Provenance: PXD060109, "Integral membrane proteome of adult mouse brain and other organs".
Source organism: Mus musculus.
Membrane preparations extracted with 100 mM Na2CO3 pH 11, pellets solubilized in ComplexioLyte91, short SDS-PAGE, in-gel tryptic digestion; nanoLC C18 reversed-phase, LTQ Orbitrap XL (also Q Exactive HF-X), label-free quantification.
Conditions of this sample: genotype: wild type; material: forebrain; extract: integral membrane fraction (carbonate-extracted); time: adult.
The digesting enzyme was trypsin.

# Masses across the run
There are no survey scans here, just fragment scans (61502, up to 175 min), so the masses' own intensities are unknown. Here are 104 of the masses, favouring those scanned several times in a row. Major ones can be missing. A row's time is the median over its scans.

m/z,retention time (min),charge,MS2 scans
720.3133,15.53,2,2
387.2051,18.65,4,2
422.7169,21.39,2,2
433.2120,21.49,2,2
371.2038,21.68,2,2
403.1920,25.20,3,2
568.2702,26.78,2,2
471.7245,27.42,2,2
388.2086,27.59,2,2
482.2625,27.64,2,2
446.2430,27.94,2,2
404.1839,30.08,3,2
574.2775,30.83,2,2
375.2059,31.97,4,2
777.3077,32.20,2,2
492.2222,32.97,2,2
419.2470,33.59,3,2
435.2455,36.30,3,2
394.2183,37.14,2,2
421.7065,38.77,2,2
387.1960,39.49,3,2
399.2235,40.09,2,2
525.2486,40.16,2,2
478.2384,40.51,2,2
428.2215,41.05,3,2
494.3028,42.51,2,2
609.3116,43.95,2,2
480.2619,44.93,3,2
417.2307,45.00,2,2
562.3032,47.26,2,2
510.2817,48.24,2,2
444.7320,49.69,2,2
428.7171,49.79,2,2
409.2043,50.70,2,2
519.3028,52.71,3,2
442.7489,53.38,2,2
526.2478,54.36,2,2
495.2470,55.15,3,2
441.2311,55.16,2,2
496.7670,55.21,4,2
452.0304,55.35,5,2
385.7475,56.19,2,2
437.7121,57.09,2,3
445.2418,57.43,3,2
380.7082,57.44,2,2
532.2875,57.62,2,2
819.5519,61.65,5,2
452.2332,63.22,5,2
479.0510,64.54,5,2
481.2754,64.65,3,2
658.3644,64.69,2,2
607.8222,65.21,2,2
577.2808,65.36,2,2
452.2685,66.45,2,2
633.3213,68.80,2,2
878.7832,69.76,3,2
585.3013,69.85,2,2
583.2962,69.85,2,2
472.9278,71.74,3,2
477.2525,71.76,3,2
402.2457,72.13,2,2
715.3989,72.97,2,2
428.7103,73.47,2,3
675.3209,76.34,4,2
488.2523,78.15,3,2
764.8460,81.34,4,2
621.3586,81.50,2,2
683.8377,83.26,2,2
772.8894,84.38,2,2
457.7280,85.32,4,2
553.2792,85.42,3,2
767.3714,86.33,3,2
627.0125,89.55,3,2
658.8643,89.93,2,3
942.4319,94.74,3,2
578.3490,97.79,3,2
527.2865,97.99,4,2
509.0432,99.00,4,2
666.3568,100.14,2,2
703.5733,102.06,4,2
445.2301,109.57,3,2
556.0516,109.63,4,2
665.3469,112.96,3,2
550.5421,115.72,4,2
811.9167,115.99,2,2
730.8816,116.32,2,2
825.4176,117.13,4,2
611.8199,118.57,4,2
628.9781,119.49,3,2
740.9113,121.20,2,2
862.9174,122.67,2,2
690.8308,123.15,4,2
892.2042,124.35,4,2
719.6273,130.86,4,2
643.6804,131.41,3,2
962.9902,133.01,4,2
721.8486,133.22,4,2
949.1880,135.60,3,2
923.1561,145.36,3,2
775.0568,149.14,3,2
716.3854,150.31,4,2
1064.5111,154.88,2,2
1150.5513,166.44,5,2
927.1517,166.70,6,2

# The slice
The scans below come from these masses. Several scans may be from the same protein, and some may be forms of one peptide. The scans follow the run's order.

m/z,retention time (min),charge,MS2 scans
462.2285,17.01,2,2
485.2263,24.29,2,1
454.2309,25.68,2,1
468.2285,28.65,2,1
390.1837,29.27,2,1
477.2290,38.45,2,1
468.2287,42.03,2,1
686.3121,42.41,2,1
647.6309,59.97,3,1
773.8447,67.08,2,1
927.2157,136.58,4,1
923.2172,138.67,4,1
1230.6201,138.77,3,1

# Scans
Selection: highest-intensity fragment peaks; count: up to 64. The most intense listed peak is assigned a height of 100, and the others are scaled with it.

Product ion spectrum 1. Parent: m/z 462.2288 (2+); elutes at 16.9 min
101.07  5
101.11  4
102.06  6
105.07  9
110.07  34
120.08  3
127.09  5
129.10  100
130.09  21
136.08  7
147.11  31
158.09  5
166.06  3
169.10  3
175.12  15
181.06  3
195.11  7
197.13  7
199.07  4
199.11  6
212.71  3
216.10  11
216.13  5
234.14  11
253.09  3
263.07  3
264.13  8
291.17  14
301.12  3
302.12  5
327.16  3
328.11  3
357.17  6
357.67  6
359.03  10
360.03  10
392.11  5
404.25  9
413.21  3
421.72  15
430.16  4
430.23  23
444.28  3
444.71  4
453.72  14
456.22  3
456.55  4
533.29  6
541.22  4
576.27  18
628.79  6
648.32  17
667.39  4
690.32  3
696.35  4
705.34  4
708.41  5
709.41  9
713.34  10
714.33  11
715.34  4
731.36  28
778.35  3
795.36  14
Putative IDs:
* KM[Oxidation]DELGSK, 99%
From: Claudin-11 (Cldn11, Q60771)
Annotated peaks:
mz,ion
147.11,y1 +K
234.14,y2 +S
291.17,y3 +G
404.25,y4 +L
533.29,y5 +E
648.32,y6 +D
795.36,y7 +M[Oxidation]
690.32,b6
129.10,y1-H2O
130.09,y1-NH3
216.13,y2-H2O
731.36,y7-CH4SO
327.16,b3-CH4SO
101.11,a1
430.23,precursor-CH4SO(2+)
453.72,precursor-NH3(2+)
392.11,internal-M[Oxidation]DE
102.06,immonium E

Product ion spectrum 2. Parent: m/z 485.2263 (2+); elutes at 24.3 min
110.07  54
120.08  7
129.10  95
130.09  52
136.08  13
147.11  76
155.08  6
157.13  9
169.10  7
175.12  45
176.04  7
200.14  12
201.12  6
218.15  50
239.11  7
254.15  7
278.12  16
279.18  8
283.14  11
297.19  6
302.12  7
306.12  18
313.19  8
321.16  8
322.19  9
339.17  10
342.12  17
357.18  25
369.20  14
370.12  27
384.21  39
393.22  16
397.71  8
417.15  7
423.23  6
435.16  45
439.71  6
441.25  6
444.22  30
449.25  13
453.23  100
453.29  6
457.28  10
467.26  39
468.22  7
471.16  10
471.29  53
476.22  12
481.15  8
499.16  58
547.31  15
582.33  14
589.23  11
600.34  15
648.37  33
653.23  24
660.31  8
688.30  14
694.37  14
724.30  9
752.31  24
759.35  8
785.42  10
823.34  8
Putative IDs:
* [Formyl]-M[Oxidation]GHEPGVAK, 90%
From: Claudin-11 (Cldn11, Q60771)
Annotated peaks:
mz,ion
147.11,y1 +K
218.15,y2 +A
471.29,y5 +PGV
600.34,y6 +E
369.20,y7(2+) +H
397.71,y8(2+) +G
176.04,b1 +[Formyl]-M[Oxidation]
370.12,b3 +GH
499.16,b4 +E
653.23,b6 +PG
752.31,b7 +V
823.34,b8 +A
129.10,y1-H2O
130.09,y1-NH3
200.14,y2-H2O
201.12,y2-NH3
582.33,y6-H2O
306.12,b3-CH4SO
435.16,b4-CH4SO
481.15,b4-H2O
589.23,b6-CH4SO
688.30,b7-CH4SO
342.12,a3
471.16,a4
724.30,a7
453.23,precursor-CH4SO(2+)
476.22,precursor-H2O(2+)
254.15,internal-PGV
110.07,immonium H

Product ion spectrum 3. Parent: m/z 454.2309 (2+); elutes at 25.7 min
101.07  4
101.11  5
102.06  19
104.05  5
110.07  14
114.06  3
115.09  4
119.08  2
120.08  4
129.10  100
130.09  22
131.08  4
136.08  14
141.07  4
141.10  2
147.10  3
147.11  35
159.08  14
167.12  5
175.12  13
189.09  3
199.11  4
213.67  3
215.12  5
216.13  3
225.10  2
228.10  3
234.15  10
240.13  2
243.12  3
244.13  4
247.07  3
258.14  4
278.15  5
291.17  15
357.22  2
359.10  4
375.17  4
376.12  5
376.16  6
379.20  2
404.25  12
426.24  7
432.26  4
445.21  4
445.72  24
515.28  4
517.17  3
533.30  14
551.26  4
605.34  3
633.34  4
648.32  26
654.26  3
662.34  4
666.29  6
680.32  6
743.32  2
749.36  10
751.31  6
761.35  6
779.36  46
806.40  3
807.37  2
Compared with scan 1, this peptide measures about 16.00 Da lighter. Recurring here: that scan's y1, y2, y3, y4, y5 and y6. Moved by the same mass: scan 1's y7 to 779.36.
Putative IDs:
* KMDELGSK, 99%
From: Claudin-11 (Cldn11, Q60771)
Annotated peaks:
mz,ion
147.11,y1 +K
234.15,y2 +S
291.17,y3 +G
404.25,y4 +L
533.30,y5 +E
648.32,y6 +D
779.36,y7 +M
375.17,b3 +KMD
761.35,b7
129.10,y1-H2O
130.09,y1-NH3
216.13,y2-H2O
515.28,y5-H2O
258.14,y5-H2O(2+)
243.12,b2-NH3
101.11,a1
445.72,precursor-NH3(2+)
247.07,internal-MD
376.12,internal-MDE
102.06,immonium E
104.05,immonium M

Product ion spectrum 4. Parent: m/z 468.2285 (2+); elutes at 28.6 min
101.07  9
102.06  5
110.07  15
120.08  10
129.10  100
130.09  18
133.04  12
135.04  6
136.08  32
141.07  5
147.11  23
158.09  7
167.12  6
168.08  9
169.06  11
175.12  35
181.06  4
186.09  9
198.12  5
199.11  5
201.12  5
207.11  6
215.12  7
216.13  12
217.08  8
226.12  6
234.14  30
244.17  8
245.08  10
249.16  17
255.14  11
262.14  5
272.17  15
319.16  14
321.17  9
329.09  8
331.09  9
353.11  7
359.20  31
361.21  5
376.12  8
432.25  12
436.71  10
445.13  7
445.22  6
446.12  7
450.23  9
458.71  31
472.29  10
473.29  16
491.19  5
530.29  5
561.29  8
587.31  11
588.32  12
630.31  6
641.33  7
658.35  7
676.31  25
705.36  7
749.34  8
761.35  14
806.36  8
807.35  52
Compared with scan 3, this peptide measures about 28.00 Da heavier. Shared peaks include that scan's y1. Shifted by that mass: that scan's y2 to 262.14, y3 to 319.16, y5 to 561.29, y6 to 676.31, y7 to 807.35.
Putative IDs:
* KMDELGS[Formyl]K, 80%
From: Claudin-11 (Cldn11, Q60771), if the peptide is right
Annotated peaks:
mz,ion
147.11,y1 +K
262.14,y2 +S[Formyl]
319.16,y3 +G
561.29,y5 +EL
676.31,y6 +D
807.35,y7 +M
129.10,y1-H2O
130.09,y1-NH3
102.06,immonium E

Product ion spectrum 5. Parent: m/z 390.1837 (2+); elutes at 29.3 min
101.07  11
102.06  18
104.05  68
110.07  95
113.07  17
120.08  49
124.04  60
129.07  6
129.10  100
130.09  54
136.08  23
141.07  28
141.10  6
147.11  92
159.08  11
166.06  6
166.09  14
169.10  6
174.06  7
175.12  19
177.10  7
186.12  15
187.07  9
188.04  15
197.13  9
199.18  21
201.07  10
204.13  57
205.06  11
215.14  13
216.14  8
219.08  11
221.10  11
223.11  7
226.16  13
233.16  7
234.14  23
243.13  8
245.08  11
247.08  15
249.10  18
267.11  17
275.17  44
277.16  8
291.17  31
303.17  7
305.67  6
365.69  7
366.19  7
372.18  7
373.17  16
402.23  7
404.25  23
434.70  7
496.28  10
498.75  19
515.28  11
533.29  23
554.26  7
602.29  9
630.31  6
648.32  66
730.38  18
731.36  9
Relative to scan 3, the neutral mass is about 128.09 Da lighter. Shared peaks include scan 3's y1, y2, y3, y4, y5 and y6. Shifted by that mass: scan 3's b3 to 247.08 (b2 here).
Putative IDs:
* MDELGSK, 99%
From: Claudin-11 (Cldn11, Q60771)
Annotated peaks:
mz,ion
147.11,y1 +K
234.14,y2 +S
291.17,y3 +G
404.25,y4 +L
533.29,y5 +E
648.32,y6 +D
247.08,b2 +MD
129.10,y1-H2O
130.09,y1-NH3
515.28,y5-H2O
630.31,y6-H2O
219.08,a2
102.06,immonium E
104.05,immonium M

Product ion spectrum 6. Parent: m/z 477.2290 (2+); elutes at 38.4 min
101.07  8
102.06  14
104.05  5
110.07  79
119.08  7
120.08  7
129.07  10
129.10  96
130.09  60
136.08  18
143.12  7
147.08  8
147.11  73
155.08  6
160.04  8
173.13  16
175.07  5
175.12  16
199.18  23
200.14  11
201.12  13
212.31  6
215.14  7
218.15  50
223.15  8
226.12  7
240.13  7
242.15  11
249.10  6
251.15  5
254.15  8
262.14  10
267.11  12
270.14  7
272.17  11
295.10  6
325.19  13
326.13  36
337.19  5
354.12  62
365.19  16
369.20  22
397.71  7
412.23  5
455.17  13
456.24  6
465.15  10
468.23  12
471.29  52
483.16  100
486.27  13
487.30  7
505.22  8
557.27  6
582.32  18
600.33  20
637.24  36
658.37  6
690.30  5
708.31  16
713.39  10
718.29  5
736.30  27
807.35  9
Compared with scan 2, this peptide measures about 15.99 Da lighter. The peaks in common include that scan's y1, y2, y5, y6, y7(2+) and y8(2+). Shifted by that mass: scan 2's b1 to 160.04, b3 to 354.12, b4 to 483.16, b6 to 637.24, b7 to 736.30.
Putative IDs:
* [Formyl]-MGHEPGVAK, 90%
From: Claudin-11 (Cldn11, Q60771)
Annotated peaks:
mz,ion
147.11,y1 +K
218.15,y2 +A
471.29,y5 +PGV
600.33,y6 +E
369.20,y7(2+) +H
397.71,y8(2+) +G
160.04,b1 +[Formyl]-M
354.12,b3 +GH
483.16,b4 +E
637.24,b6 +PG
736.30,b7 +V
807.35,b8 +A
129.10,y1-H2O
130.09,y1-NH3
200.14,y2-H2O
201.12,y2-NH3
582.32,y6-H2O
465.15,b4-H2O
718.29,b7-H2O
326.13,a3
455.17,a4
708.31,a7
468.23,precursor-H2O(2+)
155.08,internal-PG
249.10,internal-HE-H2O
254.15,internal-PGV
267.11,internal-HE
325.19,internal-PGVA
102.06,immonium E
104.05,immonium M
110.07,immonium H

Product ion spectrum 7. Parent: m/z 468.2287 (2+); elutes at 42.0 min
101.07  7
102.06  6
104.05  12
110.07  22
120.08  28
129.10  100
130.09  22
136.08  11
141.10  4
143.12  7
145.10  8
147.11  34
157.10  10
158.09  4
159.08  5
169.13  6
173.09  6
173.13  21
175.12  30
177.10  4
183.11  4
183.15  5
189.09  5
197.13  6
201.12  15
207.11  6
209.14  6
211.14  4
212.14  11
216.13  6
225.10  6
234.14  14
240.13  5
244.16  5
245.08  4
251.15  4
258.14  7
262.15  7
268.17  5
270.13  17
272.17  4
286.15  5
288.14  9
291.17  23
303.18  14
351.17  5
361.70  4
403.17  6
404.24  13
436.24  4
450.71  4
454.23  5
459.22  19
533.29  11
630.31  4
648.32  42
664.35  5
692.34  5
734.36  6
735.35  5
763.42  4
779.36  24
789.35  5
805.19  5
Compared with scan 3, the neutral mass is about 28.00 Da heavier. Recurring here: that scan's y1, y2, y3, y4, y5, y6 and y7. Moved by the same mass: that scan's b3 to 403.17, b7 to 789.35.
Putative IDs:
* [Formyl]-KMDELGSK, 85%
From: Claudin-11 (Cldn11, Q60771)
Annotated peaks:
mz,ion
147.11,y1 +K
234.14,y2 +S
291.17,y3 +G
404.24,y4 +L
533.29,y5 +E
648.32,y6 +D
779.36,y7 +M
157.10,b1 +[Formyl]-K
288.14,b2 +M
403.17,b3 +D
789.35,b7
130.09,y1-NH3
216.13,y2-H2O
258.14,y5-H2O(2+)
630.31,y6-H2O
270.13,b2-H2O
129.10,a1
459.22,precursor-H2O(2+)
245.08,internal-DE
102.06,immonium E
104.05,immonium M

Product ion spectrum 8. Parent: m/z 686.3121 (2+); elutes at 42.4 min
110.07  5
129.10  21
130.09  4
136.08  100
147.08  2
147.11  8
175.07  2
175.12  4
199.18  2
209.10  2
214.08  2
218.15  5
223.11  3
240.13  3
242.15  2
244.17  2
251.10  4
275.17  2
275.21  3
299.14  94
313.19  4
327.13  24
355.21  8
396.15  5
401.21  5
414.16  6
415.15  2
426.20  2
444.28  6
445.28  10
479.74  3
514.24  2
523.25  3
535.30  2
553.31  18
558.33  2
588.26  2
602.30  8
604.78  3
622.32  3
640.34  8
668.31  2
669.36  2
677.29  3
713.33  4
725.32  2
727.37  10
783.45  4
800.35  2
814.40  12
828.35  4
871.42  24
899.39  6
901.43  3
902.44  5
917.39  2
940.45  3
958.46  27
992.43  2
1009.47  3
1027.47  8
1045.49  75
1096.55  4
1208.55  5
Putative IDs:
* YYSSGSSSPTHAK, 99%
From: Claudin-11 (Cldn11, Q60771)
Annotated peaks:
mz,ion
147.11,y1 +K
218.15,y2 +A
355.21,y3 +H
553.31,y5 +PT
640.34,y6 +S
727.37,y7 +S
814.40,y8 +S
871.42,y9 +G
958.46,y10 +S
479.74,y10(2+)
1045.49,y11 +S
523.25,y11(2+)
1208.55,y12 +Y
604.78,y12(2+)
327.13,b2 +YY
414.16,b3 +S
129.10,y1-H2O
130.09,y1-NH3
535.30,y5-H2O
940.45,y10-H2O
1027.47,y11-H2O
514.24,y11-H2O(2+)
396.15,b3-H2O
299.14,a2
147.08,internal-SS-CO
175.07,internal-SS
209.10,internal-HA
223.11,internal-YS-CO
251.10,internal-YS
110.07,immonium H
136.08,immonium Y

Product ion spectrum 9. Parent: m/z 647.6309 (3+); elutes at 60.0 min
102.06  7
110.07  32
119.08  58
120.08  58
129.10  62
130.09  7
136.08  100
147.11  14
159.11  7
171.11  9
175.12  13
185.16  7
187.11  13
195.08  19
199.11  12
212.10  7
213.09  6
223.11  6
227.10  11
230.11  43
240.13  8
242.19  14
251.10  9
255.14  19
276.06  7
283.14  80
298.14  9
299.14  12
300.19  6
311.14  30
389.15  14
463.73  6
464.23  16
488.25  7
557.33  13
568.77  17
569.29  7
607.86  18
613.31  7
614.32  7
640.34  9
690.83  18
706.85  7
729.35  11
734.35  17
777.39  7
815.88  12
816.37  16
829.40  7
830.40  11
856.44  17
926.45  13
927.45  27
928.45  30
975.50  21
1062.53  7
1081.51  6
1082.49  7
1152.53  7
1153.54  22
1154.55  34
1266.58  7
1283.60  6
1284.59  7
Putative IDs:
* FYYSSGSSSPTHAKS[Formyl]AHV, 20%
* FYYSSGSSSPTHAK[Formyl]SAHV, 20%
The site of the modification is ambiguous.
From: Claudin-11 (Cldn11, Q60771), if the peptide is right
Annotated peaks (first sequence):
mz,ion
255.14,y2 +HV
640.34,y6
777.39,y7 +H
975.50,y9 +PT
488.25,y9(2+)
1062.53,y10 +S
690.83,y14(2+)
734.35,y15(2+) +S
815.88,y16(2+) +Y
311.14,b2 +FY
212.10,y4-H2O(2+)
283.14,a2
110.07,immonium H
120.08,immonium F
136.08,immonium Y

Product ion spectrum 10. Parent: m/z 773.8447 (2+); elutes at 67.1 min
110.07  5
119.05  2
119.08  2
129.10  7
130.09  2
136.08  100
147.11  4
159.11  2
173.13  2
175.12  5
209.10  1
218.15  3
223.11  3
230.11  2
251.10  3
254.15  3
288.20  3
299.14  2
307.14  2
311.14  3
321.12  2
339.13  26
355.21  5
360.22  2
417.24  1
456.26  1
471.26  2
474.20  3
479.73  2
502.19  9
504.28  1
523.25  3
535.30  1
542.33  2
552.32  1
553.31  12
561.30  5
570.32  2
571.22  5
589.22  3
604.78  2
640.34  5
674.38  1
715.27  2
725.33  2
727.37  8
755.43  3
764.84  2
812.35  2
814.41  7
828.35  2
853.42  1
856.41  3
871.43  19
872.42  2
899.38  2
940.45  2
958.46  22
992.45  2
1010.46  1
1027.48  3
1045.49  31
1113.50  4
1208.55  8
Compared with scan 8, the neutral mass is about 175.07 Da heavier. Recurring here: that scan's y8, y9, y10, y10(2+), y11, y11(2+), y12 and y12(2+). Moved by the same mass: scan 8's b2 to 502.19 (b3 here).
Putative IDs:
* [Formyl]-FYYSSGSSSPTHAK, 75%
From: Claudin-11 (Cldn11, Q60771), if the peptide is right
Annotated peaks:
mz,ion
147.11,y1 +K
218.15,y2 +A
355.21,y3 +H
456.26,y4 +T
553.31,y5 +P
640.34,y6 +S
727.37,y7 +S
814.41,y8 +S
871.43,y9 +G
958.46,y10 +S
479.73,y10(2+)
1045.49,y11 +S
523.25,y11(2+)
1208.55,y12 +Y
604.78,y12(2+)
339.13,b2 +[Formyl]-FY
502.19,b3 +Y
129.10,y1-H2O
130.09,y1-NH3
535.30,y5-H2O
853.42,y9-H2O
940.45,y10-H2O
1027.48,y11-H2O
321.12,b2-H2O
571.22,b4-H2O
715.27,b6-H2O
311.14,a2
474.20,a3
764.84,precursor-H2O(2+)
209.10,internal-HA
223.11,internal-YS-CO
251.10,internal-YS
110.07,immonium H
136.08,immonium Y

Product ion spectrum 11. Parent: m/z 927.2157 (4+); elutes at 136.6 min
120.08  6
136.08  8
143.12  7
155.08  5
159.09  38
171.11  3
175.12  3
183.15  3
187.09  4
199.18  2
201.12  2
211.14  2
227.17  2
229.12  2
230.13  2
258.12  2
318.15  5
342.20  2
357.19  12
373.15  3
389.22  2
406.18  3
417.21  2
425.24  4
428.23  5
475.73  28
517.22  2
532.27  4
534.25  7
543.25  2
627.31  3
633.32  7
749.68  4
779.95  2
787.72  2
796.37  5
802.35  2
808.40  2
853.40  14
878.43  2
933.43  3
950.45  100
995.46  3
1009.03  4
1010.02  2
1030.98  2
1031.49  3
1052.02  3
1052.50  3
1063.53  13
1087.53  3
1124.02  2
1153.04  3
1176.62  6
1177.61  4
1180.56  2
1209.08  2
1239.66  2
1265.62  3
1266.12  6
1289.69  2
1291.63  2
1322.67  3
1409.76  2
Putative IDs:
* GLWADC[Carbamidomethyl]VM[Oxidation]ATGLYHC[Carbamidomethyl]KPLVDILILPGYVQAC[Carbamidomethyl]R, 90%
From: Claudin-11 (Cldn11, Q60771)
Annotated peaks:
mz,ion
175.12,y1 +R
406.18,y3 +AC[Carbamidomethyl]
534.25,y4 +Q
633.32,y5 +V
796.37,y6 +Y
853.40,y7 +G
950.45,y8 +P
475.73,y8(2+)
1063.53,y9 +L
532.27,y9(2+)
1176.62,y10 +I
1289.69,y11 +L
171.11,b2 +GL
357.19,b3 +W
428.23,b4 +A
543.25,b5 +D
802.35,b7 +C[Carbamidomethyl]V
1209.08,b21(2+)
1265.62,b22(2+) +L
517.22,y4-NH3
933.43,y8-NH3
143.12,a2
155.08,internal-PG
183.15,internal-PL-CO
199.18,internal-IL-CO
201.12,internal-DI-CO
211.14,internal-PL
227.17,internal-IL
229.12,internal-DI
230.13,internal-WA-CO
258.12,internal-WA
318.15,internal-VM[Oxidation]A
342.20,internal-DIL
373.15,internal-WAD
417.21,internal-PGYV
425.24,internal-PLVD
136.08,immonium Y
159.09,immonium W
1266.12,b22(2+) iso1

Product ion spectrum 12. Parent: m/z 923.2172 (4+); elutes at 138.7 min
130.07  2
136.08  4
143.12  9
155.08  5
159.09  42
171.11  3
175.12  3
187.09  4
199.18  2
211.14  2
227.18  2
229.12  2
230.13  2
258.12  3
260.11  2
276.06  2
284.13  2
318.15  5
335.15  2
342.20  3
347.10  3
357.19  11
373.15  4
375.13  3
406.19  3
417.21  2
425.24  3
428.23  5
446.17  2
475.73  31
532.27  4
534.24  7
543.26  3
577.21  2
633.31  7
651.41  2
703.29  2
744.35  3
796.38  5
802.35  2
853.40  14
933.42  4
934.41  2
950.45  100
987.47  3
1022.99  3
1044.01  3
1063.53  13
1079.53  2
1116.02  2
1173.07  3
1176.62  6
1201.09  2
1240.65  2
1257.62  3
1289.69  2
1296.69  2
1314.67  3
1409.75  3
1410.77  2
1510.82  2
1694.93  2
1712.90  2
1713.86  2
Against scan 11, this peptide measures about 15.99 Da lighter. Recurring here: scan 11's y6, y7, y8, y8(2+), y9, y9(2+), y10 and y11. Shifted by that mass, divided by the ion's charge: scan 11's b21(2+) to 1201.09, b22(2+) to 1257.62.
Putative IDs:
* GLWADC[Carbamidomethyl]VMATGLYHC[Carbamidomethyl]KPLVDILILPGYVQAC[Carbamidomethyl]R, 99%
From: Claudin-11 (Cldn11, Q60771)
Annotated peaks:
mz,ion
175.12,y1 +R
335.15,y2 +C[Carbamidomethyl]
406.19,y3 +A
534.24,y4 +Q
633.31,y5 +V
796.38,y6 +Y
853.40,y7 +G
950.45,y8 +P
475.73,y8(2+)
1063.53,y9 +L
532.27,y9(2+)
1176.62,y10 +I
1289.69,y11 +L
171.11,b2 +GL
357.19,b3 +W
428.23,b4 +A
543.26,b5 +D
703.29,b6 +C[Carbamidomethyl]
802.35,b7 +V
1201.09,b21(2+)
1257.62,b22(2+) +L
933.42,y8-NH3
143.12,a2
155.08,internal-PG
199.18,internal-IL-CO
211.14,internal-PL
227.18,internal-IL
229.12,internal-DI
230.13,internal-WA-CO
258.12,internal-WA
260.11,internal-C[Carbamidomethyl]V
276.06,internal-DC[Carbamidomethyl]
318.15,internal-PGY
342.20,internal-DIL
347.10,internal-ADC[Carbamidomethyl]
373.15,internal-WAD
375.13,internal-DC[Carbamidomethyl]V
417.21,internal-PGYV
425.24,internal-PLVD
446.17,internal-ADC[Carbamidomethyl]V
651.41,internal-PLVDIL
136.08,immonium Y
159.09,immonium W

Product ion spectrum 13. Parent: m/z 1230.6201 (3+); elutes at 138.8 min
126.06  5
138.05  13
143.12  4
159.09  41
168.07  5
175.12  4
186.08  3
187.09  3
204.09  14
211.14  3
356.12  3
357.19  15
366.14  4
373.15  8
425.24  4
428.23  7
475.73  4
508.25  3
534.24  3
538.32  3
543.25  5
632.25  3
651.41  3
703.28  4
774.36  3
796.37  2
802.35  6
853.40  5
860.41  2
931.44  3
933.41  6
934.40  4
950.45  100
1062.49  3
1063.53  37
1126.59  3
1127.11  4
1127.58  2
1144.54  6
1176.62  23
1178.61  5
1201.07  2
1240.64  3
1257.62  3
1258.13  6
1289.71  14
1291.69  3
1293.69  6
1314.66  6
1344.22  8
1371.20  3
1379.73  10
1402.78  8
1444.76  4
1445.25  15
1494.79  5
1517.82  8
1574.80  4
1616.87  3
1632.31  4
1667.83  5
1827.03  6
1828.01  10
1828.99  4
Same neutral mass as scan 12, in a different charge state and at about the same time. Shared peaks include scan 12's y4, y6, y7, y8, y8(2+), y9, y10 and y11.
Putative IDs:
* GLWADC[Carbamidomethyl]VMATGLYHC[Carbamidomethyl]KPLVDILILPGYVQAC[Carbamidomethyl]R, 99%
From: Claudin-11 (Cldn11, Q60771)
Annotated peaks:
mz,ion
175.12,y1 +R
534.24,y4 +QAC[Carbamidomethyl]
796.37,y6 +YV
853.40,y7 +G
950.45,y8 +P
475.73,y8(2+)
1063.53,y9 +L
1176.62,y10 +I
1289.71,y11 +L
1402.78,y12 +I
1517.82,y13 +D
1616.87,y14 +V
1827.03,y16 +PL
1444.76,y25(2+)
357.19,b3 +GLW
428.23,b4 +A
543.25,b5 +D
703.28,b6 +C[Carbamidomethyl]
802.35,b7 +V
1144.54,b20(2+)
1201.07,b21(2+) +I
1257.62,b22(2+) +L
143.12,a2
774.36,a7
211.14,internal-PL
373.15,internal-WAD
425.24,internal-PLVD
538.32,internal-PLVDI
651.41,internal-PLVDIL
159.09,immonium W
1258.13,b22(2+) iso1

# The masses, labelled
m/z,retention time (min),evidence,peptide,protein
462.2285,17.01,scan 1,KM[Oxidation]DELGSK,Cldn11
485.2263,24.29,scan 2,[Formyl]-M[Oxidation]GHEPGVAK,Cldn11
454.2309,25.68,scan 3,KMDELGSK,Cldn11
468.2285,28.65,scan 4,KMDELGS[Formyl]K (uncertain),"Cldn11, if the peptide is right"
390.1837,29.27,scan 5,MDELGSK,Cldn11
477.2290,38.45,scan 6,[Formyl]-MGHEPGVAK,Cldn11
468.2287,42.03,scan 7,[Formyl]-KMDELGSK,Cldn11
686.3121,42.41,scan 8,YYSSGSSSPTHAK,Cldn11
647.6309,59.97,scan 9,FYYSSGSSSPTHAKS[Formyl]AHV (only a guess),"Cldn11, if the peptide is right"
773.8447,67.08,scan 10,[Formyl]-FYYSSGSSSPTHAK (uncertain),"Cldn11, if the peptide is right"
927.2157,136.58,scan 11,GLWADC[Carbamidomethyl]VM[Oxidation]ATGLYHC[Carbamidomethyl]KPLVDILILPGYVQAC[Carbamidomethyl]R,Cldn11
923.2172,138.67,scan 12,GLWADC[Carbamidomethyl]VMATGLYHC[Carbamidomethyl]KPLVDILILPGYVQAC[Carbamidomethyl]R,Cldn11
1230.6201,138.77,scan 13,GLWADC[Carbamidomethyl]VMATGLYHC[Carbamidomethyl]KPLVDILILPGYVQAC[Carbamidomethyl]R,Cldn11

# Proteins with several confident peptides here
- Scans 1, 2, 3, 5, 6, 7, 8, 11, 12 and 13: 5 peptides of Claudin-11 (Cldn11, Q60771). These scans cover residues 43-82, 108-116 and 191-203 of its 207 residues. Scans 4, 9 and 10 may belong here too.